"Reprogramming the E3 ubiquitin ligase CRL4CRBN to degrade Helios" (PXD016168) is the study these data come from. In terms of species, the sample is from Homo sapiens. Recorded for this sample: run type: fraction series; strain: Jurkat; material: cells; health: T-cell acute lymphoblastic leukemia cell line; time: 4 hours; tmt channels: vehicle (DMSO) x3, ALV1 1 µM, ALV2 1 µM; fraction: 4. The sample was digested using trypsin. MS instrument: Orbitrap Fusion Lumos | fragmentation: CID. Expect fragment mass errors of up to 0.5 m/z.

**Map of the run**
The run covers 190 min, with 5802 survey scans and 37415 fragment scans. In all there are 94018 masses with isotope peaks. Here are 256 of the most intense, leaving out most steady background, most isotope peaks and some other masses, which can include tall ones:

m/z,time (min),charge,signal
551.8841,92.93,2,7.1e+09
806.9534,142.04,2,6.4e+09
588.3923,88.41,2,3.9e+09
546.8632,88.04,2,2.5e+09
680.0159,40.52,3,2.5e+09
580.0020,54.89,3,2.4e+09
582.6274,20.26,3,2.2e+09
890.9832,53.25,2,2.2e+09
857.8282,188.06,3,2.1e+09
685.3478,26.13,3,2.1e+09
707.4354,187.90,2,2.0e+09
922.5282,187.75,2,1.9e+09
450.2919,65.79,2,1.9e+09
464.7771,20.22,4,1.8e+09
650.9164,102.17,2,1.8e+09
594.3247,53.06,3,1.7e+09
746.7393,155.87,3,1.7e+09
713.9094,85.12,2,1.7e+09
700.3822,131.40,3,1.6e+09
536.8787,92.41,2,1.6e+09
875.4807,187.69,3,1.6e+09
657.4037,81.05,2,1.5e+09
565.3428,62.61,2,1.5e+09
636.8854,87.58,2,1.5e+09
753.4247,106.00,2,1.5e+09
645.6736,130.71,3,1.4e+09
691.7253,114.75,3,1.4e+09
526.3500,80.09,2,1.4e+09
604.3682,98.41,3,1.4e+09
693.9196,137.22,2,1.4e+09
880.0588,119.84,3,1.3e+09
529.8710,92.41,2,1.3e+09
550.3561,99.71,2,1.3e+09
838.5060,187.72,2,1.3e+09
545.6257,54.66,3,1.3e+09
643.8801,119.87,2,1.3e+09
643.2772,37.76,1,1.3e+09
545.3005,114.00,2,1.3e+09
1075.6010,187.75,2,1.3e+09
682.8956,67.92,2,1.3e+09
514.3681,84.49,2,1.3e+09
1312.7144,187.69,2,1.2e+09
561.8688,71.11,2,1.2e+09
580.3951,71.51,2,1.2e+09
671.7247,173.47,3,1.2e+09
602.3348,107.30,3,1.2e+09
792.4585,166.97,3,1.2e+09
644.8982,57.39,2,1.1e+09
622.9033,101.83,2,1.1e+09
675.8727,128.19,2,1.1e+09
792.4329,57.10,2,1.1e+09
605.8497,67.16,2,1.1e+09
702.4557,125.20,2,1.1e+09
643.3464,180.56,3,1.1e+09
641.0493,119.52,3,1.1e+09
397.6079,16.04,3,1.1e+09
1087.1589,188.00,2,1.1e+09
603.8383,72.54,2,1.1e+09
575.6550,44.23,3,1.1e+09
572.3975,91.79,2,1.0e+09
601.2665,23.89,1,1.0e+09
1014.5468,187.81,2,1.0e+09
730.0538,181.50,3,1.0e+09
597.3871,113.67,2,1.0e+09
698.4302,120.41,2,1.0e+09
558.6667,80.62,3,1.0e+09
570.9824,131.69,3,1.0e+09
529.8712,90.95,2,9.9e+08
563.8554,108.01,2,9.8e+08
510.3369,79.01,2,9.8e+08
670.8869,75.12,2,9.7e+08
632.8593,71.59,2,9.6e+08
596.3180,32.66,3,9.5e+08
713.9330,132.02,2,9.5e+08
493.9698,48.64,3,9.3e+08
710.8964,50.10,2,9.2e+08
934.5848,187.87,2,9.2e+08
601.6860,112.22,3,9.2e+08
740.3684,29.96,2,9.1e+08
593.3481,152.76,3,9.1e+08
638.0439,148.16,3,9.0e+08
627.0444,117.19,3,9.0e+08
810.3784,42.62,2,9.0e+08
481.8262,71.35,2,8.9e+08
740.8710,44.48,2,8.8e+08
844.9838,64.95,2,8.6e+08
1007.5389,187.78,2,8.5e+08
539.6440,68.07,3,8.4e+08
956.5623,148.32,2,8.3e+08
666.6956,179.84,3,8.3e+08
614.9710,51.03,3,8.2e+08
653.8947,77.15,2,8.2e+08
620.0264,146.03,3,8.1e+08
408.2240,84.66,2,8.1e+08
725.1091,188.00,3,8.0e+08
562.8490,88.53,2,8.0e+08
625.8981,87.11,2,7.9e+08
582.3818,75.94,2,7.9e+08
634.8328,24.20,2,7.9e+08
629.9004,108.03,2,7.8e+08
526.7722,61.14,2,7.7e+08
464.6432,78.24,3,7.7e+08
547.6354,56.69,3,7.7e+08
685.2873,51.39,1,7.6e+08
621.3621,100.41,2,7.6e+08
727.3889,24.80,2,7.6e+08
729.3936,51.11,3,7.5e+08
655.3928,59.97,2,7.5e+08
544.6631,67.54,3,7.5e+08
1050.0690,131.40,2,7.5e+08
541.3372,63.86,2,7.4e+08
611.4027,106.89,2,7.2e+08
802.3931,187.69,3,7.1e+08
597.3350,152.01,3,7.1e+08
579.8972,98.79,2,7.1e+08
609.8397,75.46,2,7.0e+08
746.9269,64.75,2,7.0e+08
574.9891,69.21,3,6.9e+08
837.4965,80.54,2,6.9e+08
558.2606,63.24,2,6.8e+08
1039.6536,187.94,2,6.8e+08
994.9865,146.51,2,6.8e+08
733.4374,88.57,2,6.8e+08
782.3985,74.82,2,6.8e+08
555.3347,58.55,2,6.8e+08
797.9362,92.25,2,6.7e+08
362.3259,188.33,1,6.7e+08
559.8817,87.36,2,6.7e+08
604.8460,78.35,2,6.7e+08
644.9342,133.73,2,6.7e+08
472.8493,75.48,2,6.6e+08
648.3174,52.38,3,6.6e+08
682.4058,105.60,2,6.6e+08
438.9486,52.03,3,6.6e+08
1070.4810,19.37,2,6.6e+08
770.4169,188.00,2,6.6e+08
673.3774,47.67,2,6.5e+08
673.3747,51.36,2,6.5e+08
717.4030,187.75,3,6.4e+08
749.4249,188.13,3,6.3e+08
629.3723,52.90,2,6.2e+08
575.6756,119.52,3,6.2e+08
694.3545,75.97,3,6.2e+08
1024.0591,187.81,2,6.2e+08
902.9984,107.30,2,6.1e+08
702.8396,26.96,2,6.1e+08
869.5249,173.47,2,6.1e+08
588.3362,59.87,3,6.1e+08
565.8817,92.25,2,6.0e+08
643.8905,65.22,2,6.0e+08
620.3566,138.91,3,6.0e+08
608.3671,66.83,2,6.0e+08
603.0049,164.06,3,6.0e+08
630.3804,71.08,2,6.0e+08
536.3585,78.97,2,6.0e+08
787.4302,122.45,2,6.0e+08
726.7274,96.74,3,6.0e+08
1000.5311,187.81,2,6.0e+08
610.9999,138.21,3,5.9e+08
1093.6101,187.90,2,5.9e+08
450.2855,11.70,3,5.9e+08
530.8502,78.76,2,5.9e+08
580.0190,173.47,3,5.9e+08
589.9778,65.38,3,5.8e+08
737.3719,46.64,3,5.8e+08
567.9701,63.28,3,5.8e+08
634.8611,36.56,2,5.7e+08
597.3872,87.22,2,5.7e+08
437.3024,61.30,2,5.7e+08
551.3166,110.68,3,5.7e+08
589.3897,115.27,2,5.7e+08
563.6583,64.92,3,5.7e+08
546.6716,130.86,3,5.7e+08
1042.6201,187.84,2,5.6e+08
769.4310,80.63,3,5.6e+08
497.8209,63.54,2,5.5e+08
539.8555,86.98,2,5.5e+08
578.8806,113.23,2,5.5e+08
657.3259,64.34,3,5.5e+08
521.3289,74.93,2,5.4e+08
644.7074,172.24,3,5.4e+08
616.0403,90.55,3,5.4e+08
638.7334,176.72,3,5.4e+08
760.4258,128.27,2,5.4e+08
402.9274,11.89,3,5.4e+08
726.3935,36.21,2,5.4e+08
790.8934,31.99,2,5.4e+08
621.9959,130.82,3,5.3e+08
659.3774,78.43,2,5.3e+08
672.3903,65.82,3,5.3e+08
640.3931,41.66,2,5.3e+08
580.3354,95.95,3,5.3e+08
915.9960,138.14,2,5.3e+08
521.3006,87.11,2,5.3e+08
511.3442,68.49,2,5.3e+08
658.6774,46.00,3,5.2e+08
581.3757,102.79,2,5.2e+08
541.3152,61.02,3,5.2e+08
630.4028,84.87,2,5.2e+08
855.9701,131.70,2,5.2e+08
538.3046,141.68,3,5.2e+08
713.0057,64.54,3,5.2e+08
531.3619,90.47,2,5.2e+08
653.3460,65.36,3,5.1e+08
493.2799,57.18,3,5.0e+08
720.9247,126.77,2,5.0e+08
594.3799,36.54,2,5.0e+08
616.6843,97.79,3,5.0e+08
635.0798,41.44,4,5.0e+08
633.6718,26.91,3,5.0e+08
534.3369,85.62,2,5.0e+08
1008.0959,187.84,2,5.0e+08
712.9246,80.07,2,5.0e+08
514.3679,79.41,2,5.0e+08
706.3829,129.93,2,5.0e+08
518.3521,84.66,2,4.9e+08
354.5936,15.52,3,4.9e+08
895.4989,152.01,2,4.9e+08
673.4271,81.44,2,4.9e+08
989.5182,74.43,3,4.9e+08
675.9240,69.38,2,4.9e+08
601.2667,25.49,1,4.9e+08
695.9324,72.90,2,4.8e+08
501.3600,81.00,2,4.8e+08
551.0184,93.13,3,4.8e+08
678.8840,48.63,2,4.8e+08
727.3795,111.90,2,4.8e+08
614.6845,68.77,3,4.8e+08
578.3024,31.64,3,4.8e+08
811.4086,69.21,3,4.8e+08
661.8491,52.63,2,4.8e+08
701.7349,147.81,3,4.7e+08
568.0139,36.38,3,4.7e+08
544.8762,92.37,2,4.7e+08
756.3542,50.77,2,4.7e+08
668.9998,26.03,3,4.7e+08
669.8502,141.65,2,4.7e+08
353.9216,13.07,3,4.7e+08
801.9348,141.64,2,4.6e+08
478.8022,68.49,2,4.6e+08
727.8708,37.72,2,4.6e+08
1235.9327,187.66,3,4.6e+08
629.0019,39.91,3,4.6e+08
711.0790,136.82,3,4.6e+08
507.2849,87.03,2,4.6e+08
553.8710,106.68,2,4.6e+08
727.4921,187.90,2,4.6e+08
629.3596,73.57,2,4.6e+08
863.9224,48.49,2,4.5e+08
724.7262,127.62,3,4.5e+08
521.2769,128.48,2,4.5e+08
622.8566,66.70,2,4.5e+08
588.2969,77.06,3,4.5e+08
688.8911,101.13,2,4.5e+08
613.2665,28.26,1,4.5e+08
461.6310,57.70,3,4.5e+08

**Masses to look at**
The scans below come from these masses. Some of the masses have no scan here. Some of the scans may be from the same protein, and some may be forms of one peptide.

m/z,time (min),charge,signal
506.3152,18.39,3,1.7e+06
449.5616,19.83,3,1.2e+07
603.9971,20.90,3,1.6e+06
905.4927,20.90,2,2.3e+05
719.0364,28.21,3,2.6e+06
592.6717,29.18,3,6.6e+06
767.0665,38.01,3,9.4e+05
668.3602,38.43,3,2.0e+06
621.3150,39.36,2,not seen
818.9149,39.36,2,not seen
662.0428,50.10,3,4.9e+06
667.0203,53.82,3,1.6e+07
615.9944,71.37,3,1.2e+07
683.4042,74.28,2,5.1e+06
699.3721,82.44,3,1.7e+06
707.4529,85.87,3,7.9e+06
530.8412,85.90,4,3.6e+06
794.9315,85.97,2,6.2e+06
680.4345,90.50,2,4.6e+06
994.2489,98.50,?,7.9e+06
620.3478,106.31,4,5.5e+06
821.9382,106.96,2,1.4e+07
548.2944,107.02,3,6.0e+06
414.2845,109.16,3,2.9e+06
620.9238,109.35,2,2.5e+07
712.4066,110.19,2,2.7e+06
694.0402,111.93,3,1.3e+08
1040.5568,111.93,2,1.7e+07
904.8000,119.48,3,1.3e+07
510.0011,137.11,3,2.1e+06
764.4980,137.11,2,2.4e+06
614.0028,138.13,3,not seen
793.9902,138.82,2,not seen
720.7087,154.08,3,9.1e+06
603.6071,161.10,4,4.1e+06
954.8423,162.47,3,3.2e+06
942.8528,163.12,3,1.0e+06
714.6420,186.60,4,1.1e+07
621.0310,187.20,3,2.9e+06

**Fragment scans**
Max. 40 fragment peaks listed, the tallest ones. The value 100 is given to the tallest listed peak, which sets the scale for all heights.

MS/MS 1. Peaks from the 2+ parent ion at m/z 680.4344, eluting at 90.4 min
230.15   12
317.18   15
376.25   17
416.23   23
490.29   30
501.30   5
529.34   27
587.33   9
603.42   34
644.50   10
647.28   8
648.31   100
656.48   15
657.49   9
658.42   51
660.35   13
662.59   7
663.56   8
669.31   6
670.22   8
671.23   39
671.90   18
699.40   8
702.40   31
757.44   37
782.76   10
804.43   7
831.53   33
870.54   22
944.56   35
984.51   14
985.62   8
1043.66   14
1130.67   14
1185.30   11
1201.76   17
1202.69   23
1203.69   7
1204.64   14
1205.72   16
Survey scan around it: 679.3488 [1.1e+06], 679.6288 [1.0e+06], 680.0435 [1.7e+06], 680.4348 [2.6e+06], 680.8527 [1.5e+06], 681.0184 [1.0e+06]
Peak identities: 376.25 [y1]; 490.29 [y2]; 603.42 [y3]; 702.40 [y4]; 831.53 [y5]; 944.56 [y6]; 1043.66 [y7]; 317.18 [b1]; 416.23 [b2]; 529.34 [b3]; 658.42 [b4]; 757.44 [b5]; 870.54 [b6]; 984.51 [b7]; 501.30 [a3]; 671.23 [p-H2O^2]; 985.62 [b7 isotope]
Shortlist:
* (+229.16)-SVIEVINK(+229.16): probable
From: Inactive phospholipase C-like protein 1 (PLCL1, Q15111)

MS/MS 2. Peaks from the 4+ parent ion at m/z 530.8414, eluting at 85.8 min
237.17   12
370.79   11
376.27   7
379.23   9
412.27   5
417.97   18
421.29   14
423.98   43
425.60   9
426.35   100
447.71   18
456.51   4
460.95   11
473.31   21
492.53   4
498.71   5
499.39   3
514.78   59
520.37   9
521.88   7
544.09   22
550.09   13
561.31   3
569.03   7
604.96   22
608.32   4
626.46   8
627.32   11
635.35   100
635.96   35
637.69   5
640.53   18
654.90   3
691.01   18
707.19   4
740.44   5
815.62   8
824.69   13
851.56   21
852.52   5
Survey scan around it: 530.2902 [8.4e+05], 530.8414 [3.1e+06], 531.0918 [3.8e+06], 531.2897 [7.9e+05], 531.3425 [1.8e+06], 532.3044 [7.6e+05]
Peak identities: 376.27 [y1]; 473.31 [y2]; 237.17 [y2^2]; 544.09 [y3]; 851.56 [y6]; 426.35 [y6^2]; 604.96 [y7^2]; 640.53 [y8^2]; 691.01 [y9^2]; 460.95 [y9^3]; 498.71 [y10^3]; 499.39 [b3]; 627.32 [b5]; 740.44 [b6]; 370.79 [b6^2]; 421.29 [b7^2]; 635.35 [b9^2]; 824.69 [b13^2]; 412.27 [b7-H2O^2]; 447.71 [b8-H2O^2]; 626.46 [b9-H2O^2]; 815.62 [b13-H2O^2]; 852.52 [y6 isotope]
Shortlist:
* (+229.16)-TAPGALTAK(+229.16)PPLAPK(+229.16): confident
From: TBC1 domain family member 10B (TBC1D10B, Q4KMP7)

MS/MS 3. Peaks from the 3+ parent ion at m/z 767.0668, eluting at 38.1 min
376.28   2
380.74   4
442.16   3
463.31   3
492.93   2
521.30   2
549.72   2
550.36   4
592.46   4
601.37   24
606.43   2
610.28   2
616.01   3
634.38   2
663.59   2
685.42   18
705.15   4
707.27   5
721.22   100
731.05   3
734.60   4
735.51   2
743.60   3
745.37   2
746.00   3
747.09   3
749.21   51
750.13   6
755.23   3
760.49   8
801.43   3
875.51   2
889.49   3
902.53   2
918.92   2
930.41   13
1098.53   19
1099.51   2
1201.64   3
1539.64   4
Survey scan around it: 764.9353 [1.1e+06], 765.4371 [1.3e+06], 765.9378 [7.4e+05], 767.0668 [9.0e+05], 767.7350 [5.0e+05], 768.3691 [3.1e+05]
Peak identities: 376.28 [y1]; 463.31 [y2]; 550.36 [y3]; 760.49 [y5]; 380.74 [y5^2]; 889.49 [y6]; 1201.64 [y9]; 601.37 [y9^2]; 685.42 [y11^2]; 801.43 [b6]; 930.41 [b7]; 1098.53 [b9]; 549.72 [b9^2]; 1539.64 [b13]; 875.51 [b15^2]; 592.46 [y9-H2O^2]; 1099.51 [b9 isotope]
Shortlist:
* (+229.16)-DSPSGQEPAPSQEPLSSK(+229.16): confident
From: Regulator of G-protein signaling 3 (RGS3, P49796)

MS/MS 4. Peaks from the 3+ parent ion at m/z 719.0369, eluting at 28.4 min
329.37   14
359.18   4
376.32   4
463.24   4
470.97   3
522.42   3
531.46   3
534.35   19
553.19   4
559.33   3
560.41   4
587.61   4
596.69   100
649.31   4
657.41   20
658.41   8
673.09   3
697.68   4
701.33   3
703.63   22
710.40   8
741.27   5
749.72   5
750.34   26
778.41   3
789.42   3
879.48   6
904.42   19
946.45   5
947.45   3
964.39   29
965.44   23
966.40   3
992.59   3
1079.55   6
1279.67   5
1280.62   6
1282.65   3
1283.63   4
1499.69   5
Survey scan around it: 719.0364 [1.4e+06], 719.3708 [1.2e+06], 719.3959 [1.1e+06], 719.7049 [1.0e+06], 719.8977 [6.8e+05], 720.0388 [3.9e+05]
Peak identities: 376.32 [y1]; 463.24 [y2]; 560.41 [y3]; 657.41 [y4]; 329.37 [y4^2]; 470.97 [y7^2]; 596.69 [y10^2]; 964.39 [b8]; 531.46 [b9^2]; 750.34 [b14^2]; 359.18 [y1-NH3]; 710.40 [y5-H2O]; 946.45 [b8-H2O]; 522.42 [b9-H2O^2]; 789.42 [b15-H2O^2]; 658.41 [y4 isotope]; 947.45 [b8-H2O isotope]
Shortlist:
* (+229.16)-DSATSEGSPPGPDAPPSK(+229.16): probable
From: Regulator of G-protein signaling 3 (RGS3, P49796)

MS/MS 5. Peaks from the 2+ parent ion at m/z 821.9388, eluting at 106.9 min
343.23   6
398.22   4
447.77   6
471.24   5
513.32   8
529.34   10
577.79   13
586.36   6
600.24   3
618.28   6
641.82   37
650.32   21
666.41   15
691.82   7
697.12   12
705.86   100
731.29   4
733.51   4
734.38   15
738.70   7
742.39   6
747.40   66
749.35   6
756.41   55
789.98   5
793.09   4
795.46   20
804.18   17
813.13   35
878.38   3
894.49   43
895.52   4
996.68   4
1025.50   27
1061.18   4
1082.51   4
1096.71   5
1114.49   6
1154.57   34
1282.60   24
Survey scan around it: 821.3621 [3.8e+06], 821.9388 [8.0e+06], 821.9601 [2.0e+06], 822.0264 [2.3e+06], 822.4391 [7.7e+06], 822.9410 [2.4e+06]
Peak identities: 618.28 [y5]; 749.35 [y6]; 1114.49 [y9]; 529.34 [b3]; 666.41 [b4]; 795.46 [b5]; 894.49 [b6]; 447.77 [b6^2]; 1025.50 [b7]; 513.32 [b7^2]; 1154.57 [b8]; 577.79 [b8^2]; 1282.60 [b9]; 641.82 [b9^2]; 705.86 [b10^2]; 756.41 [b11^2]; 343.23 [y3-H2O]; 471.24 [y4-H2O]; 600.24 [y5-H2O]; 731.29 [y6-H2O]; 398.22 [b2-H2O]; 813.13 [p-H2O^2]; 895.52 [b6 isotope]
Shortlist:
* (+229.16)-SVLHEVMEQQTL: confident
From: DNA replication licensing factor MCM4 (MCM4, P33991)

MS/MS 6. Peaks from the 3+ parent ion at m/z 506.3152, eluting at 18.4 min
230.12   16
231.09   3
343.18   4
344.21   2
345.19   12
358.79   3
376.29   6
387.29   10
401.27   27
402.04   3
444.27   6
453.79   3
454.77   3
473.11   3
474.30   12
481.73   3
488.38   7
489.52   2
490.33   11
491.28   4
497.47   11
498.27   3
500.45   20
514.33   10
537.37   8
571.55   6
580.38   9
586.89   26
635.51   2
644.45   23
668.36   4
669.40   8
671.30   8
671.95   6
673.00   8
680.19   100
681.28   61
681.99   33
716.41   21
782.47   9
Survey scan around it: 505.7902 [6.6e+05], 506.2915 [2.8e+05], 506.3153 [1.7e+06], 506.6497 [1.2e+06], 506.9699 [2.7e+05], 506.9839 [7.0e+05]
Peak identities: 376.29 [y1]; 490.33 [y2]; 716.41 [y4]; 537.37 [y5^2]; 586.89 [y6^2]; 345.19 [b1]; 444.27 [b2]; 401.27 [b3^2]; 514.33 [b5^2]; 571.55 [b6^2]; 500.45 [p-H2O^3]; 491.28 [y2 isotope]
Shortlist:
* (+229.16)-DVK(+229.16)PENK(+229.16): confident
From: Periphilin-1 (PPHLN1, Q8NEY8)

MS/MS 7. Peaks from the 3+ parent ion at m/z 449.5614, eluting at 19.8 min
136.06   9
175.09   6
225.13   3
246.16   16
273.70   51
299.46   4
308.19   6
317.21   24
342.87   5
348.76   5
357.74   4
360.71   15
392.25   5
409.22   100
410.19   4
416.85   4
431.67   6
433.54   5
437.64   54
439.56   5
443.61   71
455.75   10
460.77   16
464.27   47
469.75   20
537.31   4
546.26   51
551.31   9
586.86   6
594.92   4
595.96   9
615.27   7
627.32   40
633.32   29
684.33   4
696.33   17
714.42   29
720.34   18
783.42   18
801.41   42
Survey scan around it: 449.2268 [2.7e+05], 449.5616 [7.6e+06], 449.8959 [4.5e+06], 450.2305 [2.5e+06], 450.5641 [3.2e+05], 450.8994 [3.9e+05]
Peak identities: 175.09 [y1]; 246.16 [y2]; 409.22 [y3]; 546.26 [y4]; 273.70 [y4^2]; 633.32 [y5]; 720.34 [y6]; 360.71 [y6^2]; 464.27 [b2]; 627.32 [b3]; 714.42 [b4]; 357.74 [b4^2]; 801.41 [b5]; 469.75 [b6^2]; 551.31 [b7^2]; 586.86 [b8^2]; 615.27 [y5-H2O]; 308.19 [y5-H2O^2]; 696.33 [b4-H2O]; 348.76 [b4-H2O^2]; 783.42 [b5-H2O]; 460.77 [b6-H2O^2]; 317.21 [b1 or y5^2]; 443.61 [p-H2O^3]; 136.06 [imm. Y]; 410.19 [y3 isotope]
Shortlist:
* (+229.16)-SFYSSHYAR: confident
From: Periphilin-1 (PPHLN1, Q8NEY8)

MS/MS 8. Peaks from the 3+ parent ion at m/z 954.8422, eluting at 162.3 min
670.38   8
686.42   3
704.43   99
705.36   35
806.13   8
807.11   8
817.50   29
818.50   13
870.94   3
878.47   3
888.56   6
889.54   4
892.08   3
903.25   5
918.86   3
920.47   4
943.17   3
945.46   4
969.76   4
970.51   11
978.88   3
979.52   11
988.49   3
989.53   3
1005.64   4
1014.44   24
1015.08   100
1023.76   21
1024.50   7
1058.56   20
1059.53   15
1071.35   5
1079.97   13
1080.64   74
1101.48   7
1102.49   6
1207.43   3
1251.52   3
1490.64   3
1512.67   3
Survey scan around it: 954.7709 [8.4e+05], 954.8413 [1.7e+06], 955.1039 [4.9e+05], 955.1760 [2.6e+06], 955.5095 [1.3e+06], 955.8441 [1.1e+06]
Peak identities: 704.43 [y5]; 817.50 [y6]; 888.56 [y7]; 989.53 [y8]; 903.25 [y15^2]; 670.38 [b4]; 945.46 [b6]; 1058.56 [b7]; 807.11 [b12^2]; 1079.97 [b17^2]; 686.42 [y5-H2O]; 1014.44 [b16-H2O^2 or y17-H2O^2]; 1023.76 [y17^2 or b16^2]; 705.36 [y5 isotope]; 818.50 [y6 isotope]; 889.54 [y7 isotope]; 1059.53 [b7 isotope]
Shortlist:
* (+229.16)-NPTQFQLPNELTC(+57.02)TTALPGSSK(+229.16): probable
From: PHD finger protein 12 (PHF12, Q96QT6)

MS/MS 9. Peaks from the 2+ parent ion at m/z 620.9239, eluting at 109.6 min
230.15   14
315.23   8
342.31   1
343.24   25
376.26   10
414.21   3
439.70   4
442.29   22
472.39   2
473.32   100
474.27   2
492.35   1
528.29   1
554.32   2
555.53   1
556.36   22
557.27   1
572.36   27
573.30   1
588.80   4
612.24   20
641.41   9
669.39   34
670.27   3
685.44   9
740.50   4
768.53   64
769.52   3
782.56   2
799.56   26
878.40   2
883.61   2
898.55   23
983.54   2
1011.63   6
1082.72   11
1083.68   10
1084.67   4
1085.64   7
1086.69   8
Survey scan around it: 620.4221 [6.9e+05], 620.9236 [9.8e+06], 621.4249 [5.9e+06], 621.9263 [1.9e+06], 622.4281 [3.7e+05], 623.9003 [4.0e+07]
Peak identities: 376.26 [y1]; 473.32 [y2]; 572.36 [y3]; 685.44 [y4]; 799.56 [y5]; 898.55 [y6]; 343.24 [b1]; 442.29 [b2]; 556.36 [b3]; 669.39 [b4]; 768.53 [b5]; 554.32 [y3-H2O]; 315.23 [a1]; 414.21 [a2]; 641.41 [a4]; 740.50 [a5]; 612.24 [p-H2O^2]; 474.27 [y2 isotope]; 557.27 [b3 isotope]; 573.30 [y3 isotope]; 670.27 [b4 isotope]; 769.52 [b5 isotope]
Shortlist:
* (+229.16)-LVNIVPK(+229.16): confident
From: Periphilin-1 (PPHLN1, Q8NEY8)

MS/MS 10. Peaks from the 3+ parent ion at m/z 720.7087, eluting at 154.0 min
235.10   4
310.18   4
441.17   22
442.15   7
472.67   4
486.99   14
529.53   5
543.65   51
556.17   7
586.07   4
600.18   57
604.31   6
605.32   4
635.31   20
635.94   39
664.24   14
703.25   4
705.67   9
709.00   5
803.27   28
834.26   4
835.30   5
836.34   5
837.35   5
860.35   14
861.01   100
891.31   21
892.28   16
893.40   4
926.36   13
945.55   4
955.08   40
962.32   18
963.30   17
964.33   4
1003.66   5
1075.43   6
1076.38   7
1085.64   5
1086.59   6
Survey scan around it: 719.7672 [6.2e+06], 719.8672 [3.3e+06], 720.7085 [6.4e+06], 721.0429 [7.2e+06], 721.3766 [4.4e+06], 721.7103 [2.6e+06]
Peak identities: 310.18 [y3]; 441.17 [y4]; 556.17 [y5]; 834.26 [y7]; 891.31 [y8]; 962.32 [y9]; 1075.43 [y10]; 703.25 [b4]; 486.99 [b7^2]; 1085.64 [b8]; 543.65 [b8^2]; 600.18 [b9^2]; 635.31 [b10^2]; 664.24 [b11^2]; 803.27 [b13^2]; 860.35 [b14^2]; 926.36 [b15^2]; 235.10 [y2-H2O]; 472.67 [y9-H2O^2]; 945.55 [b16-H2O^2]; 442.15 [y4 isotope]
Shortlist:
* (+229.16)-RPYGVGLLIAGYDDMGPH: confident
From: Proteasome subunit alpha type-1 (PSMA1, P25786)

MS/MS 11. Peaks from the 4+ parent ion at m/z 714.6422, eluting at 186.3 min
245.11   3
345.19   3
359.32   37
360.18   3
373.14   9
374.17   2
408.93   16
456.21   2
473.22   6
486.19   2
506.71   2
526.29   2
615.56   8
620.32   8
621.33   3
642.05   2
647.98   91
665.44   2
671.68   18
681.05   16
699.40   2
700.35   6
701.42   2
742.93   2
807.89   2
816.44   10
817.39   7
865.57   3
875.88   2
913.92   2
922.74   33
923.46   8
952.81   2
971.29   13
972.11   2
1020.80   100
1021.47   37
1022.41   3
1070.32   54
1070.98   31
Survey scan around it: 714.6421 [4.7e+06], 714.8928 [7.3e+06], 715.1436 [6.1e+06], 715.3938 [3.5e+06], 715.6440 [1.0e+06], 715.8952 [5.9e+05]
Peak identities: 345.19 [y3]; 473.22 [y4]; 620.32 [y5]; 359.32 [y6^2]; 816.44 [y7]; 408.93 [y7^2]; 742.93 [b11^2]; 922.74 [b14^2]; 615.56 [b14^3]; 971.29 [b15^2]; 647.98 [b15^3]; 1020.80 [b16^2]; 681.05 [b16^3]; 1070.32 [b17^2]; 700.35 [y6-NH3]; 621.33 [y5 isotope]; 701.42 [y6-NH3 isotope]
Shortlist:
* (+229.16)-HISC(+57.02)PLLILHAEDDPVVPFQLGR: confident
From: Lysophosphatidylserine lipase ABHD12 (ABHD12, Q8N2K0)

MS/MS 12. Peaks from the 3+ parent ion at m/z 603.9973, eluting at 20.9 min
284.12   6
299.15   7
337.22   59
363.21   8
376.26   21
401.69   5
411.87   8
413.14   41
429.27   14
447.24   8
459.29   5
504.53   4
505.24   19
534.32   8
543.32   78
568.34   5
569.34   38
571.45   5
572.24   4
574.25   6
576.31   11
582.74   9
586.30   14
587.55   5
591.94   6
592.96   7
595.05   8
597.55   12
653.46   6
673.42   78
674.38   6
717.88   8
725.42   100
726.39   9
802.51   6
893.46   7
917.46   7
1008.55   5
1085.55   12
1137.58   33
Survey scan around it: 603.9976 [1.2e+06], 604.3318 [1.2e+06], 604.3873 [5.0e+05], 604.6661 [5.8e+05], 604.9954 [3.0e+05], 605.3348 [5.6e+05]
Peak identities: 376.26 [y1]; 505.24 [y2]; 576.31 [y3]; 673.42 [y4]; 337.22 [y4^2]; 802.51 [y5]; 401.69 [y5^2]; 917.46 [y6]; 459.29 [y6^2]; 1085.55 [y8]; 543.32 [y8^2]; 429.27 [b2]; 725.42 [b5]; 411.87 [b6^2]; 893.46 [b7]; 447.24 [b7^2]; 1008.55 [b8]; 1137.58 [b9]; 569.34 [b9^2]; 653.46 [b11^2]; 717.88 [b12^2]; 534.32 [y8-H2O^2]; 674.38 [y4 isotope]; 726.39 [b5 isotope]
Shortlist:
* (+229.16)-AQPAQPADEPAEK(+229.16): confident
From: Proteasome subunit alpha type-1 (PSMA1, P25786)

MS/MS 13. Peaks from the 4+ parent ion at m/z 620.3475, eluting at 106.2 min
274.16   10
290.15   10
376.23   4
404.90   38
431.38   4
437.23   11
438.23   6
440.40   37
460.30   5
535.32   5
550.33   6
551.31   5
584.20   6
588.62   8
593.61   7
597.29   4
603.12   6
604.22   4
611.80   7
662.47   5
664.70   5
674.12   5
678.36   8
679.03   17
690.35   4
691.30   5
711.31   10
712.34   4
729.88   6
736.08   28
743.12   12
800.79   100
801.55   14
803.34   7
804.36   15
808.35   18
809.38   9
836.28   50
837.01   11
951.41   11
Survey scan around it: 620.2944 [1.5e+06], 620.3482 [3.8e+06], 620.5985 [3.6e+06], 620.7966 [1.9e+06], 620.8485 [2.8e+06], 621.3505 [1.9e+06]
Peak identities: 274.16 [y2]; 460.30 [y4]; 597.29 [y5]; 711.31 [y7]; 808.35 [y8]; 404.90 [y8^2]; 440.40 [y9^2]; 678.36 [b10^2]; 743.12 [b11^2]; 800.79 [b12^2]; 836.28 [b13^2]; 736.08 [b19^3]; 712.34 [y7 isotope]; 809.38 [y8 isotope]
Shortlist:
* (+229.16)-IIRPLTVYGLEDAPGGHGEVR: confident
From: Acyl-CoA dehydrogenase family member 10 (ACAD10, Q6JQN1)

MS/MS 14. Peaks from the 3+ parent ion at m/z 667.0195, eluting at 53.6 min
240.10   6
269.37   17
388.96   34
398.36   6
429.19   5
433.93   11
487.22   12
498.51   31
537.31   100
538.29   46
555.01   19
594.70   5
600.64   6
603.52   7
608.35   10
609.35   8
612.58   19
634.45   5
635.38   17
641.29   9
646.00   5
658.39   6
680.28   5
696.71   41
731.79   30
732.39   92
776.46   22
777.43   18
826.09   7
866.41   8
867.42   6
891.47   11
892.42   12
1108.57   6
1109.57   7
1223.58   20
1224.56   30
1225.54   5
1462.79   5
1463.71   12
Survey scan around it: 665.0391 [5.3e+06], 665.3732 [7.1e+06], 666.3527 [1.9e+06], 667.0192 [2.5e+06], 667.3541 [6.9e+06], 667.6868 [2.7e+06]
Peak identities: 537.31 [y5]; 269.37 [y5^2]; 608.35 [y6]; 776.46 [y8]; 388.96 [y8^2]; 891.47 [y9]; 680.28 [y14^2]; 487.22 [b3]; 641.29 [b5]; 398.36 [b7^2]; 866.41 [b8]; 433.93 [b8^2]; 498.51 [b9^2]; 1108.57 [b10]; 555.01 [b10^2]; 1223.58 [b11]; 612.58 [b11^2]; 696.71 [b13^2]; 1462.79 [b14]; 731.79 [b14^2]; 603.52 [b11-H2O^2]; 538.29 [y5 isotope]
Shortlist:
* (+229.16)-AADPGPGAELDPAAPPPAR: probable
From: Protein phosphatase 1 regulatory subunit 12C (PPP1R12C, Q9BZL4)

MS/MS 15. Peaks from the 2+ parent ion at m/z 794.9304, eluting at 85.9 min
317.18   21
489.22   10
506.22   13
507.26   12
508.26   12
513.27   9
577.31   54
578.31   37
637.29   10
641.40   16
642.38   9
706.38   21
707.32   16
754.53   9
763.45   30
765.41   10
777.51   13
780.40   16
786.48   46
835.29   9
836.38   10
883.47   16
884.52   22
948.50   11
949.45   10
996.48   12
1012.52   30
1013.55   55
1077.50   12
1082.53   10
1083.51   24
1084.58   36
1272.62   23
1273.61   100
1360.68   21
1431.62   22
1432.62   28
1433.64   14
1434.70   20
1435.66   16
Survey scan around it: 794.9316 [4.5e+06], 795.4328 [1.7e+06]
Peak identities: 506.22 [y4]; 577.31 [y5]; 706.38 [y6]; 835.29 [y7]; 948.50 [y8]; 1272.62 [y11]; 637.29 [y11^2]; 317.18 [b1]; 513.27 [b3]; 641.40 [b4]; 754.53 [b5]; 883.47 [b6]; 1012.52 [b7]; 1083.51 [b8]; 489.22 [y4-NH3]
Shortlist:
* (+229.16)-SPVQLEEAPFSR: confident
From: Protein phosphatase 1 regulatory subunit 12C (PPP1R12C, Q9BZL4)

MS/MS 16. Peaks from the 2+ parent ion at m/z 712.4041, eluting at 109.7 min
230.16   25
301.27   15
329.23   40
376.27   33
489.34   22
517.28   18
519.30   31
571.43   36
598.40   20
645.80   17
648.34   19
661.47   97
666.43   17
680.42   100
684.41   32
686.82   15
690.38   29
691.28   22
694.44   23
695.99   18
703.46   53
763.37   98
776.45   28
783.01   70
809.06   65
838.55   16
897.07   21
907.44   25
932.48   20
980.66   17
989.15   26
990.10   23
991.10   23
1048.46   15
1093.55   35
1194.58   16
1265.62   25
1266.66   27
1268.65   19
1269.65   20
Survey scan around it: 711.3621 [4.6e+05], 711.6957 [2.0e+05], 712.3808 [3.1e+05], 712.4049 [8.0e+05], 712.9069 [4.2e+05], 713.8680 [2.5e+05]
Peak identities: 376.27 [y1]; 489.34 [y2]; 661.47 [y4]; 776.45 [y5]; 907.44 [y6]; 1093.55 [y7]; 517.28 [b2]; 648.34 [b3]; 763.37 [b4]; 1048.46 [b7]; 703.46 [p-H2O^2]
Shortlist:
* (+229.16)-TWMDATLK(+229.16): confident
From: Histone deacetylase complex subunit SAP18 (SAP18, O00422)

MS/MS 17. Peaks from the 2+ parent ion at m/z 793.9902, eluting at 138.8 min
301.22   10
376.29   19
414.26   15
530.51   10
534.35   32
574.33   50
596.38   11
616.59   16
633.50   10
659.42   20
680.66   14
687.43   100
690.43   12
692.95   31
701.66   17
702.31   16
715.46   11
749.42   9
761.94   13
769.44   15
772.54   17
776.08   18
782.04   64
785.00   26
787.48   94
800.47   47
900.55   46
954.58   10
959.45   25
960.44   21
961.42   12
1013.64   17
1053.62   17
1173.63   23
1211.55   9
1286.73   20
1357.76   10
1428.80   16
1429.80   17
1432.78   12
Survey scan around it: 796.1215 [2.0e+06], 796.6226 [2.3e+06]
Peak identities: 376.29 [y1]; 534.35 [y3]; 633.50 [y4]; 690.43 [y5]; 787.48 [y6]; 900.55 [y7]; 1013.64 [y8]; 1173.63 [y9]; 1286.73 [y10]; 301.22 [b1]; 414.26 [b2]; 574.33 [b3]; 687.43 [b4]; 800.47 [b5]; 954.58 [b7]; 1053.62 [b8]; 1211.55 [b10]; 769.44 [y6-H2O]; 659.42 [a4]; 785.00 [p-H2O^2]
Shortlist:
* (+229.16)-ALC(+57.02)ILPGVGTK(+229.16): confident
From: N-glycosylase/DNA lyase (OGG1, O15527)

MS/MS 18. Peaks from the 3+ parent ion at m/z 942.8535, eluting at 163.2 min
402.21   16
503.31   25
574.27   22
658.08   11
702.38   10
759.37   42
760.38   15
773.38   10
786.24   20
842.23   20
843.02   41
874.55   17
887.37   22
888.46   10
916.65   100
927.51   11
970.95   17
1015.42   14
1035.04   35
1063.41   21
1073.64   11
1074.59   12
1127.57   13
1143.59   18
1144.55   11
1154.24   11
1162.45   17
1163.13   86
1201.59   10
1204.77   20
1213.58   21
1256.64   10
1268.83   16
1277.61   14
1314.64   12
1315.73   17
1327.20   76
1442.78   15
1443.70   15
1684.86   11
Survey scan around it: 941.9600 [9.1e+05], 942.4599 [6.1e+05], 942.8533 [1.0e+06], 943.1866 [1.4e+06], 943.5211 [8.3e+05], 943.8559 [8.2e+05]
Peak identities: 402.21 [y3]; 503.31 [y4]; 574.27 [y5]; 702.38 [y6]; 759.37 [y7]; 887.37 [y8]; 1015.42 [y9]; 1143.59 [y10]; 1256.64 [y11]; 773.38 [b5]; 874.55 [b6]; 1073.64 [b8]; 1314.64 [b10]; 658.08 [b10^2]; 1442.78 [b11]; 786.24 [b12^2]; 970.95 [b15^2]; 1035.04 [b16^2]; 1063.41 [b17^2]; 1127.57 [b18^2]; 1163.13 [b19^2]; 1213.58 [b20^2]; 1277.61 [b21^2]; 1327.20 [b22^2]; 927.51 [b7-H2O]; 1201.59 [b9 or y21^2]; 760.38 [y7 isotope]; 888.46 [y8 isotope]; 1144.55 [y10 isotope]; 1443.70 [b11 isotope]
Shortlist:
* (+229.16)-PVSFLTAQQLQQLQQQGQATQVR: confident
From: Nuclear factor related to kappa-B-binding protein (NFRKB, Q6P4R8)

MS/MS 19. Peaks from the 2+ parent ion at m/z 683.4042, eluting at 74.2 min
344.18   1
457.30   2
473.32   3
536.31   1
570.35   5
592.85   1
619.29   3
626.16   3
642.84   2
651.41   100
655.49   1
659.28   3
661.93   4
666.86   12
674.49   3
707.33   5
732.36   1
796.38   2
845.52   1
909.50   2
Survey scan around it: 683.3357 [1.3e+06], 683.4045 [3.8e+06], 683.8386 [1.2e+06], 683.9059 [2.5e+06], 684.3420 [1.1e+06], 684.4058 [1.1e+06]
Peak identities: 707.33 [y4]; 659.28 [b4]; 674.49 [p-H2O^2]
Shortlist:
* (+229.16)-INAMLM(+15.99)AK(+229.16): likely
* (+229.16)-NLLIM(+15.99)C(+57.02)K(+229.16): unlikely
From: KH homology domain-containing protein 4 (KHDC4, Q7Z7F0), if the peptide is right

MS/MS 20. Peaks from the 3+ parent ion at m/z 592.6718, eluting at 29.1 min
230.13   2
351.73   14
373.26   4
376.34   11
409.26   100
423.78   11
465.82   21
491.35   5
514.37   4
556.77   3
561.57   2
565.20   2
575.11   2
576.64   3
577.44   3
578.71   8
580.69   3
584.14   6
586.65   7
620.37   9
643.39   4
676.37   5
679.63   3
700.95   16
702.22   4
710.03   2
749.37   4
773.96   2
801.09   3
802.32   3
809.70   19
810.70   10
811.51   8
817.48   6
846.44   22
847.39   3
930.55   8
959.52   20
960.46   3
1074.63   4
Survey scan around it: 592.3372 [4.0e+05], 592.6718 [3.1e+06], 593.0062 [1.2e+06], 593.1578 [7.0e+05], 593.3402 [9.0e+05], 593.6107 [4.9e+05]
Peak identities: 376.34 [y1]; 491.35 [y2]; 620.37 [y3]; 749.37 [y4]; 846.44 [y5]; 423.78 [y5^2]; 959.52 [y6]; 1074.63 [y7]; 351.73 [b2^2]; 817.48 [b3]; 409.26 [b3^2]; 930.55 [b4]; 465.82 [b4^2]; 514.37 [b5^2]; 578.71 [b6^2]; 643.39 [b7^2]; 700.95 [b8^2]; 847.39 [y5 isotope]; 960.46 [y6 isotope]
Shortlist:
* (+229.16)-K(+229.16)DDIPEEDK(+229.16): confident
From: Protein FRG1 (FRG1, Q14331)

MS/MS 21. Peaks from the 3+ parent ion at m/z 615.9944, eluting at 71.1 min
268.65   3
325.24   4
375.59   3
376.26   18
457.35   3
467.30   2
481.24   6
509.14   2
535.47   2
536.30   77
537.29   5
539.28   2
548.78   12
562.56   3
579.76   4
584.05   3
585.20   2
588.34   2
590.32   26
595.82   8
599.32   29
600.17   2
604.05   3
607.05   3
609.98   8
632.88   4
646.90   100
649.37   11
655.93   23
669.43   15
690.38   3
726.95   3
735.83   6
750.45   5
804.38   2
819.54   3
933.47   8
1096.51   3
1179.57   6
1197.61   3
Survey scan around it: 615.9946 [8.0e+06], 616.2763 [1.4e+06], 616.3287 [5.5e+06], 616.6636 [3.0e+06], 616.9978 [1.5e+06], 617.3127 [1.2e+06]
Peak identities: 376.26 [y1]; 536.30 [y2]; 268.65 [y2^2]; 649.37 [y3]; 325.24 [y3^2]; 750.45 [y4]; 457.35 [y5^2]; 588.34 [b4]; 804.38 [b6]; 933.47 [b7]; 1096.51 [b8]; 548.78 [b8^2]; 1197.61 [b9]; 599.32 [b9^2]; 655.93 [b10^2]; 735.83 [b11^2]; 1179.57 [b9-H2O]; 590.32 [b9-H2O^2]; 646.90 [b10-H2O^2]; 726.95 [b11-H2O^2]; 609.98 [p-H2O^3]; 537.29 [y2 isotope]
Shortlist:
* (+229.16)-GITSSEEYTLC(+57.02)K(+229.16): confident
From: Probable helicase with zinc finger domain (HELZ, P42694)

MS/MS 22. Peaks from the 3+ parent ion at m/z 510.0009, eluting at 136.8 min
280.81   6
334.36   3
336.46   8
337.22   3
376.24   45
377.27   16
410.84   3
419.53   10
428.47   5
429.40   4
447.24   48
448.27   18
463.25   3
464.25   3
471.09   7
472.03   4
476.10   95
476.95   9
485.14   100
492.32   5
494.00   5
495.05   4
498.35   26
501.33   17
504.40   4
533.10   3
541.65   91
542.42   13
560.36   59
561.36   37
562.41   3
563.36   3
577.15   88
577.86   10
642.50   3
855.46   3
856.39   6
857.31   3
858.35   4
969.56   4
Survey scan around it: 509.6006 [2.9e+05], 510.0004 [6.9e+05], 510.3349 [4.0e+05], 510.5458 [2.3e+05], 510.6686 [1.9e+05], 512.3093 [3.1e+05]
Peak identities: 376.24 [y1]; 447.24 [y2]; 560.36 [y3]; 280.81 [y3^2]; 471.09 [b2]; 855.46 [b6]; 428.47 [b6^2]; 485.14 [b7^2]; 541.65 [b8^2]; 577.15 [b9^2]; 419.53 [b6-H2O^2]; 476.10 [b7-H2O^2]; 377.27 [y1 isotope]; 448.27 [y2 isotope]
Shortlist:
* (+229.16)-LQPVSTILAK(+229.16): confident
From: Probable helicase with zinc finger domain (HELZ, P42694)

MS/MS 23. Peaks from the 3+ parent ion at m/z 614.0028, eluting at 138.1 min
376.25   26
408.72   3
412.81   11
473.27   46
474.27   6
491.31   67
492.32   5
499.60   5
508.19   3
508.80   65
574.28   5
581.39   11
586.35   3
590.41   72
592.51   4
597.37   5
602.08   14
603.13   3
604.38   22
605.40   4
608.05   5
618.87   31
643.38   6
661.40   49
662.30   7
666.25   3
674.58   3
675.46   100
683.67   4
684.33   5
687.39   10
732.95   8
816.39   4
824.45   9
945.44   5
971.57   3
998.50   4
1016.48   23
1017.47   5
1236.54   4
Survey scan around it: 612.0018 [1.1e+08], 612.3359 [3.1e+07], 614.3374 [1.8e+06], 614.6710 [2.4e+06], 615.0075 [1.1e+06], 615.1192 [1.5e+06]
Peak identities: 376.25 [y1]; 491.31 [y2]; 604.38 [y3]; 661.40 [y4]; 824.45 [y5]; 412.81 [y5^2]; 574.28 [b3]; 687.39 [b4]; 816.39 [b5]; 945.44 [b6]; 473.27 [b6^2]; 1016.48 [b7]; 508.80 [b7^2]; 590.41 [b8^2]; 1236.54 [b9]; 618.87 [b9^2]; 675.46 [b10^2]; 732.95 [b11^2]; 586.35 [y3-H2O]; 643.38 [y4-H2O]; 998.50 [b7-H2O]; 581.39 [b8-H2O^2]; 608.05 [p-H2O^3]; 492.32 [y2 isotope]; 605.40 [y3 isotope]; 662.30 [y4 isotope]; 1017.47 [b7 isotope]
Shortlist:
* (+229.16)-C(+57.02)ALIEEAYGLDK(+229.16): confident
From: Importin subunit alpha-5 (KPNA1, P52294) (or a close relative)

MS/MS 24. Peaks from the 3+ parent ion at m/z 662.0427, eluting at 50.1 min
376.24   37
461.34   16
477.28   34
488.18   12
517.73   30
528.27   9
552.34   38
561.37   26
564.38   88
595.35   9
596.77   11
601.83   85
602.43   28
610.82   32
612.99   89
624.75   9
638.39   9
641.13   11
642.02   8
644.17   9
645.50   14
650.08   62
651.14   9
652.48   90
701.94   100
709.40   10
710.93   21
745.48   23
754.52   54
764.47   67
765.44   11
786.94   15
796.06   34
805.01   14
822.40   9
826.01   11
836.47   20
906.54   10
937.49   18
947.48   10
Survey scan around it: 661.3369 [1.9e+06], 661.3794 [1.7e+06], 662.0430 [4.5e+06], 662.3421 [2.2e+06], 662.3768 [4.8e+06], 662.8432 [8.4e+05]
Peak identities: 376.24 [y1]; 477.28 [y2]; 564.38 [y3]; 764.47 [y5]; 638.39 [y10^2]; 595.35 [b3]; 709.40 [b4]; 461.34 [b6^2]; 517.73 [b7^2]; 561.37 [b8^2]; 610.82 [b9^2]; 710.93 [b11^2]; 754.52 [b12^2]; 805.01 [b13^2]; 652.48 [b10-H2O^2]; 745.48 [b12-H2O^2]; 796.06 [b13-H2O^2]; 765.44 [y5 isotope]
Shortlist:
* (+229.16)-VEHNPDLSVTVSTK(+229.16): confident
From: Probable helicase with zinc finger domain (HELZ, P42694)

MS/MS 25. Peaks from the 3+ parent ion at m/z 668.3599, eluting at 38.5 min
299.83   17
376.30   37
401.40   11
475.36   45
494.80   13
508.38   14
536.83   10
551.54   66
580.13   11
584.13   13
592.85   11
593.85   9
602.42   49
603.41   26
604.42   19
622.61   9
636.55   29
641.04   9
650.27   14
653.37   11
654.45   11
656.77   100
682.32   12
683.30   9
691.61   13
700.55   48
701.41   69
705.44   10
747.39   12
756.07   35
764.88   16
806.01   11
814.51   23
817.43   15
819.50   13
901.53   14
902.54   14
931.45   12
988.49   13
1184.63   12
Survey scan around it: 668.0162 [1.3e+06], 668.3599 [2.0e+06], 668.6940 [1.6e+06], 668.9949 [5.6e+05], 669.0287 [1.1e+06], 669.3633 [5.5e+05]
Peak identities: 376.30 [y1]; 475.36 [y2]; 604.42 [y3]; 705.44 [y4]; 819.50 [y5]; 508.38 [y7^2]; 536.83 [y8^2]; 817.43 [b6]; 931.45 [b7]; 988.49 [b8]; 494.80 [b8^2]; 1184.63 [b10]; 592.85 [b10^2]; 650.27 [b11^2]; 700.55 [b12^2]; 764.88 [b13^2]; 814.51 [b14^2]; 901.53 [y6-NH3]; 641.04 [b11-H2O^2]; 756.07 [b13-H2O^2]
Shortlist:
* (+229.16)-TPC(+57.02)GTANGPVNTEVK(+229.16): confident
From: PHD finger protein 12 (PHF12, Q96QT6)

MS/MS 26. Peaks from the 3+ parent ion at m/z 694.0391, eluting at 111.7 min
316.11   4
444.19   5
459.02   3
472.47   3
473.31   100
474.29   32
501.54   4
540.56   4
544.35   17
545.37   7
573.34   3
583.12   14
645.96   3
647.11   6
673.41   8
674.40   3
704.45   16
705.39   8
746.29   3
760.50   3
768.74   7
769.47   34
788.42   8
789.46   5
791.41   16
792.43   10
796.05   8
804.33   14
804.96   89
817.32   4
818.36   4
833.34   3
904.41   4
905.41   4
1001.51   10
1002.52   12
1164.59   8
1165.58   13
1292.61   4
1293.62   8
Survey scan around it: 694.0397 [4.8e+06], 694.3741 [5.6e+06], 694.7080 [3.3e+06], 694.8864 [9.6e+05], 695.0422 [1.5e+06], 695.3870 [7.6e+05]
Peak identities: 473.31 [y2]; 544.35 [y3]; 673.41 [y4]; 788.42 [y5]; 540.56 [y7^2]; 573.34 [b3]; 791.41 [b5]; 1001.51 [b7]; 501.54 [b7^2]; 1164.59 [b8]; 583.12 [b8^2]; 1292.61 [b9]; 647.11 [b9^2]; 804.33 [b12^2]; 704.45 [b4 or b10^2]; 474.29 [y2 isotope]; 674.40 [y4 isotope]; 789.46 [y5 isotope]; 792.43 [b5 isotope]
Shortlist:
* (+229.16)-TEIMSPLYQDEAPK(+229.16): confident
From: pre-rRNA 2'-O-ribose RNA methyltransferase FTSJ3 (FTSJ3, Q8IY81)

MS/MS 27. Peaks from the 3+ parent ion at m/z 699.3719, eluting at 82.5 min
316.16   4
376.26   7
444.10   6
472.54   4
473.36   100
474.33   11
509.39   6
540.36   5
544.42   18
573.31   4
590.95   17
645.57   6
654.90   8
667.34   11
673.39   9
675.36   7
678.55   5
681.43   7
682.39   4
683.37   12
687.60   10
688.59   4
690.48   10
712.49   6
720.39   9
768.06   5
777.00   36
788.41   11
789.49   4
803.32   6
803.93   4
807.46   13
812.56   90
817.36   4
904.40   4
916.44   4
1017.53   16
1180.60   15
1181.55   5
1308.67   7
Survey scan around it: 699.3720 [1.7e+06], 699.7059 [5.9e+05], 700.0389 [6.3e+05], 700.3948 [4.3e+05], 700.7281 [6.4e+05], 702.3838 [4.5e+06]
Relative to scan 26, this peptide measures about 16.00 Da heavier. Recurring here: that scan's b3, y2, y3, y4, y5 and y7^2. Shifted by that mass, divided by the ion's charge: scan 26's b5 to 807.46, b7 to 1017.53, b7^2 to 509.39, b8 to 1180.60, b8^2 to 590.95.
Peak identities: 376.26 [y1]; 473.36 [y2]; 544.42 [y3]; 673.39 [y4]; 788.41 [y5]; 916.44 [y6]; 540.36 [y7^2]; 645.57 [y9^2]; 573.31 [b3]; 720.39 [b4]; 807.46 [b5]; 904.40 [b6]; 1017.53 [b7]; 509.39 [b7^2]; 1180.60 [b8]; 590.95 [b8^2]; 1308.67 [b9]; 654.90 [b9^2]; 712.49 [b10^2]; 777.00 [b11^2]; 812.56 [b12^2]; 768.06 [b11-H2O^2]; 803.32 [b12-H2O^2]; 474.33 [y2 isotope]; 1181.55 [b8 isotope]
Shortlist:
* (+229.16)-TEIM(+15.99)SPLYQDEAPK(+229.16): confident
From: pre-rRNA 2'-O-ribose RNA methyltransferase FTSJ3 (FTSJ3, Q8IY81)

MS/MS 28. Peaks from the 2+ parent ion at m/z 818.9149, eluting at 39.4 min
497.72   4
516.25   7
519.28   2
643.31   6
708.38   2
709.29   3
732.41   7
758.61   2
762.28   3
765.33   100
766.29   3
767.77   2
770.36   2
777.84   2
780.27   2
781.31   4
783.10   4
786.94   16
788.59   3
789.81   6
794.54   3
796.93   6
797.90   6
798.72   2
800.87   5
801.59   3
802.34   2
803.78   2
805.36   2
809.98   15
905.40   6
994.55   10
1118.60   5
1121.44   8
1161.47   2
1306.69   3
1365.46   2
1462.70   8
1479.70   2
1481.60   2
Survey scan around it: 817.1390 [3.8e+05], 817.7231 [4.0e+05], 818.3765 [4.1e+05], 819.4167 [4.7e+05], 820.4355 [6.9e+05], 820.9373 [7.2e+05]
Peak identities: 516.25 [y4]; 732.41 [y6]; 1118.60 [y10]; 1306.69 [y12]; 519.28 [b3]; 905.40 [b7]; 1121.44 [b9]; 1462.70 [b12]; 809.98 [p-H2O^2]
Shortlist:
* (+229.16)-TTSPSSDTDLLDR: probable
From: PHD finger protein 12 (PHF12, Q96QT6)

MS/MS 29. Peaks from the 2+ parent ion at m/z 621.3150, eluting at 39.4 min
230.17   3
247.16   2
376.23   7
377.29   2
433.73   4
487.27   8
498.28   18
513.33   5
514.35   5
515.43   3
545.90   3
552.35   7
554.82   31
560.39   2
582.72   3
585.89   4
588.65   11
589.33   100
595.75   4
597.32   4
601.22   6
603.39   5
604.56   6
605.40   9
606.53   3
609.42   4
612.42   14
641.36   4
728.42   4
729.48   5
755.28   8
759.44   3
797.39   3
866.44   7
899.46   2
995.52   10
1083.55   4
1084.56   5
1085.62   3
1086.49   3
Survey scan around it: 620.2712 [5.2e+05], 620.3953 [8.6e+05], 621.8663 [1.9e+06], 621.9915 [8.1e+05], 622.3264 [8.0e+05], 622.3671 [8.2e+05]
Compared with scan 14, this peptide measures about 757.42 Da lighter. Shared peaks include that scan's b3, b5 and b8.
Peak identities: 247.16 [y2]; 376.23 [y3]; 601.22 [y6]; 755.28 [y8]; 487.27 [b3]; 641.36 [b5]; 866.44 [b8]; 995.52 [b9]; 612.42 [p-H2O^2]; 377.29 [y3 isotope]
Shortlist:
* (+229.16)-AADPGPGAELD: probable
From: Protein phosphatase 1 regulatory subunit 12C (PPP1R12C, Q9BZL4)

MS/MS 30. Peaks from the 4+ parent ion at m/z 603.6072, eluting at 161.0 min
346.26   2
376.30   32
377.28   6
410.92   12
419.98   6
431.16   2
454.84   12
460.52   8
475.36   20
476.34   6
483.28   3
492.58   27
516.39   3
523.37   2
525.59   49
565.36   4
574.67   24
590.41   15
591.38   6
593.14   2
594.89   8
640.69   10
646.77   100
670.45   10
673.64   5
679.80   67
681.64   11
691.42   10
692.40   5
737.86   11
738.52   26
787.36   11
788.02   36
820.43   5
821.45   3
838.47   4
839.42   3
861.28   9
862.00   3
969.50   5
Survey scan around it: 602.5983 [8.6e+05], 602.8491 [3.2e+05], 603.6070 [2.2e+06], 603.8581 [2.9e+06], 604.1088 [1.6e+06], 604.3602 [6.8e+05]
Peak identities: 376.30 [y1]; 475.36 [y2]; 590.41 [y3]; 691.42 [y4]; 346.26 [y4^2]; 838.47 [y5]; 419.98 [y5^2]; 681.64 [b8^2]; 454.84 [b8^3]; 737.86 [b9^2]; 492.58 [b9^3]; 787.36 [b10^2]; 861.28 [b11^2]; 574.67 [b11^3]; 646.77 [b13^3]; 679.80 [b14^3]; 820.43 [y5-H2O]; 525.59 [b10^3 or y7^2]; 377.28 [y1 isotope]; 476.34 [y2 isotope]; 591.38 [y3 isotope]; 692.40 [y4 isotope]
Shortlist:
* (+229.16)-K(+229.16)GTHFNFAIVFTDVK(+229.16): confident
From: Histone deacetylase complex subunit SAP18 (SAP18, O00422)

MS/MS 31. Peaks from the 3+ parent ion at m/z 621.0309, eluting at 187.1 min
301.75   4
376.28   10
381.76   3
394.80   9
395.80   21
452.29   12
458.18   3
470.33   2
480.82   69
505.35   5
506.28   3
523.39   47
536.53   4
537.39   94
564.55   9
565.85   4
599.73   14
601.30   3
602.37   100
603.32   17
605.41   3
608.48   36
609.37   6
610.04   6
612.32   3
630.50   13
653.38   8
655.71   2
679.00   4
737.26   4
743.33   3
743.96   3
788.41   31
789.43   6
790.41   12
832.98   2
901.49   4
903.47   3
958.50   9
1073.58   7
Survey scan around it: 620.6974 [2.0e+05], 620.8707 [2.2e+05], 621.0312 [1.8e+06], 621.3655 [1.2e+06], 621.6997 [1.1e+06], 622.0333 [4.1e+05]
Peak identities: 376.28 [y1]; 505.35 [y2]; 602.37 [y3]; 301.75 [y3^2]; 788.41 [y4]; 394.80 [y4^2]; 901.49 [y5]; 958.50 [y6]; 536.53 [y7^2]; 653.38 [b3]; 790.41 [b4]; 395.80 [b4^2]; 903.47 [b5]; 452.29 [b5^2]; 480.82 [b6^2]; 1073.58 [b7]; 537.39 [b7^2]; 630.50 [b8^2]; 743.33 [b10^2]; 603.32 [y3 isotope]; 789.43 [y4 isotope]
Shortlist:
* (+229.16)-LYFHLGIWPEK(+229.16): confident
From: F-box only protein 21 (FBXO21, O94952)

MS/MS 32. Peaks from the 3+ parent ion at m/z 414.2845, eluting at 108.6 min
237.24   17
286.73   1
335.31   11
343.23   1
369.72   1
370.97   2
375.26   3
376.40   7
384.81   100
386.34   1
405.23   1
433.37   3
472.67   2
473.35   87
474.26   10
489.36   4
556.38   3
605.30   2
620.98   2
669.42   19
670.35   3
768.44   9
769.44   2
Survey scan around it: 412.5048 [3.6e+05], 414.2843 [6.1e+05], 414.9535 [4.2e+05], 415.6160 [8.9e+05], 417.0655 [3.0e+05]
Same neutral mass as scan 9, at another charge. Recurring here: scan 9's b1, b3, b4, b5 and y2.
Peak identities: 473.35 [y2]; 237.24 [y2^2]; 343.23 [b1]; 556.38 [b3]; 669.42 [b4]; 335.31 [b4^2]; 768.44 [b5]; 384.81 [b5^2]; 433.37 [b6^2]; 474.26 [y2 isotope]; 670.35 [b4 isotope]; 769.44 [b5 isotope]
Shortlist:
* (+229.16)-LVNIVPK(+229.16): confident
From: Periphilin-1 (PPHLN1, Q8NEY8)

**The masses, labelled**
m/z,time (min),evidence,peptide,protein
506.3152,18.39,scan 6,(+229.16)-DVK(+229.16)PENK(+229.16),PPHLN1
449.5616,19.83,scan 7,(+229.16)-SFYSSHYAR,PPHLN1
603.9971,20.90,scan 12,(+229.16)-AQPAQPADEPAEK(+229.16),PSMA1
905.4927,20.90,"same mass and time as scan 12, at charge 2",(+229.16)-AQPAQPADEPAEK(+229.16),PSMA1
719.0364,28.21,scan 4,(+229.16)-DSATSEGSPPGPDAPPSK(+229.16),RGS3
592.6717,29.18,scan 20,(+229.16)-K(+229.16)DDIPEEDK(+229.16),FRG1
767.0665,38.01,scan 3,(+229.16)-DSPSGQEPAPSQEPLSSK(+229.16),RGS3
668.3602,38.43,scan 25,(+229.16)-TPC(+57.02)GTANGPVNTEVK(+229.16),PHF12
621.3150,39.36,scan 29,(+229.16)-AADPGPGAELD,PPP1R12C
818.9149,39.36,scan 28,(+229.16)-TTSPSSDTDLLDR,PHF12
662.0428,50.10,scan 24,(+229.16)-VEHNPDLSVTVSTK(+229.16),HELZ
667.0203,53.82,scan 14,(+229.16)-AADPGPGAELDPAAPPPAR,PPP1R12C
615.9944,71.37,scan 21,(+229.16)-GITSSEEYTLC(+57.02)K(+229.16),HELZ
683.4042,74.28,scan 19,(+229.16)-INAMLM(+15.99)AK(+229.16) (uncertain),"KHDC4, if the peptide is right"
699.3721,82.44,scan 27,(+229.16)-TEIM(+15.99)SPLYQDEAPK(+229.16),FTSJ3
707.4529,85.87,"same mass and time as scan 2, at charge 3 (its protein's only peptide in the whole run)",(+229.16)-TAPGALTAK(+229.16)PPLAPK(+229.16),TBC1D10B (rests on one peptide)
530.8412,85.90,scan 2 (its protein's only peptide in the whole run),(+229.16)-TAPGALTAK(+229.16)PPLAPK(+229.16),TBC1D10B (rests on one peptide)
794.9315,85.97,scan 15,(+229.16)-SPVQLEEAPFSR,PPP1R12C
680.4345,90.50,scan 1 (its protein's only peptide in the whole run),(+229.16)-SVIEVINK(+229.16),PLCL1 (rests on one peptide)
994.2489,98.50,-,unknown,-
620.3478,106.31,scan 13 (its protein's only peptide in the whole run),(+229.16)-IIRPLTVYGLEDAPGGHGEVR,ACAD10 (rests on one peptide)
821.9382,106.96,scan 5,(+229.16)-SVLHEVMEQQTL,MCM4
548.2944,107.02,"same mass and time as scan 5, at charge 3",(+229.16)-SVLHEVMEQQTL,MCM4
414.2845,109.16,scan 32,(+229.16)-LVNIVPK(+229.16),PPHLN1
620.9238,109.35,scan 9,(+229.16)-LVNIVPK(+229.16),PPHLN1
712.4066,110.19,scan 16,(+229.16)-TWMDATLK(+229.16),SAP18
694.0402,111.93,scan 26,(+229.16)-TEIMSPLYQDEAPK(+229.16),FTSJ3
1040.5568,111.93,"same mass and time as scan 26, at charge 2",(+229.16)-TEIMSPLYQDEAPK(+229.16),FTSJ3
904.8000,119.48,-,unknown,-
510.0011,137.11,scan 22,(+229.16)-LQPVSTILAK(+229.16),HELZ
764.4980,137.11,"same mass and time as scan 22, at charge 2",(+229.16)-LQPVSTILAK(+229.16),HELZ
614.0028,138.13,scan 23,(+229.16)-C(+57.02)ALIEEAYGLDK(+229.16),KPNA1 (or a close relative)
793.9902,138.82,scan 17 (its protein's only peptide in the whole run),(+229.16)-ALC(+57.02)ILPGVGTK(+229.16),OGG1 (rests on one peptide)
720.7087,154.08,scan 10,(+229.16)-RPYGVGLLIAGYDDMGPH,PSMA1
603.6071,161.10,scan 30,(+229.16)-K(+229.16)GTHFNFAIVFTDVK(+229.16),SAP18
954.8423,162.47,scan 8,(+229.16)-NPTQFQLPNELTC(+57.02)TTALPGSSK(+229.16),PHF12
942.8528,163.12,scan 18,(+229.16)-PVSFLTAQQLQQLQQQGQATQVR,NFRKB
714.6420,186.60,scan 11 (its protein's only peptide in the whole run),(+229.16)-HISC(+57.02)PLLILHAEDDPVVPFQLGR,ABHD12 (rests on one peptide)
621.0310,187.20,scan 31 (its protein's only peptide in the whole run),(+229.16)-LYFHLGIWPEK(+229.16),FBXO21 (rests on one peptide)

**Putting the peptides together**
- Scans 3 and 4: 2 peptides of Regulator of G-protein signaling 3 (RGS3, P49796). These scans cover residues 727-762 of its 1198 residues.
- Scans 6, 7, 9 and 32: 3 peptides of Periphilin-1 (PPHLN1, Q8NEY8). These scans cover residues 30-36, 110-118 and 451-457 of its 458 residues.
- Scans 8, 25 and 28: 3 peptides of PHD finger protein 12 (PHF12, Q96QT6). These scans cover residues 129-141, 221-242 and 532-546 of its 1004 residues.
- Scans 10 and 12: 2 peptides of Proteasome subunit alpha type-1 (PSMA1, P25786). These scans cover residues 126-143 and 244-256 of its 263 residues.
- Scans 14, 15 and 29: 3 peptides of Protein phosphatase 1 regulatory subunit 12C (PPP1R12C, Q9BZL4). These scans cover residues 73-91 and 407-418 of its 782 residues.
- Scans 16 and 30: 2 peptides of Histone deacetylase complex subunit SAP18 (SAP18, O00422). These scans cover residues 60-67 and 83-97 of its 153 residues.
- Scans 21, 22 and 24: 3 peptides of Probable helicase with zinc finger domain (HELZ, P42694). These scans cover residues 108-117, 174-185 and 262-275 of its 1942 residues.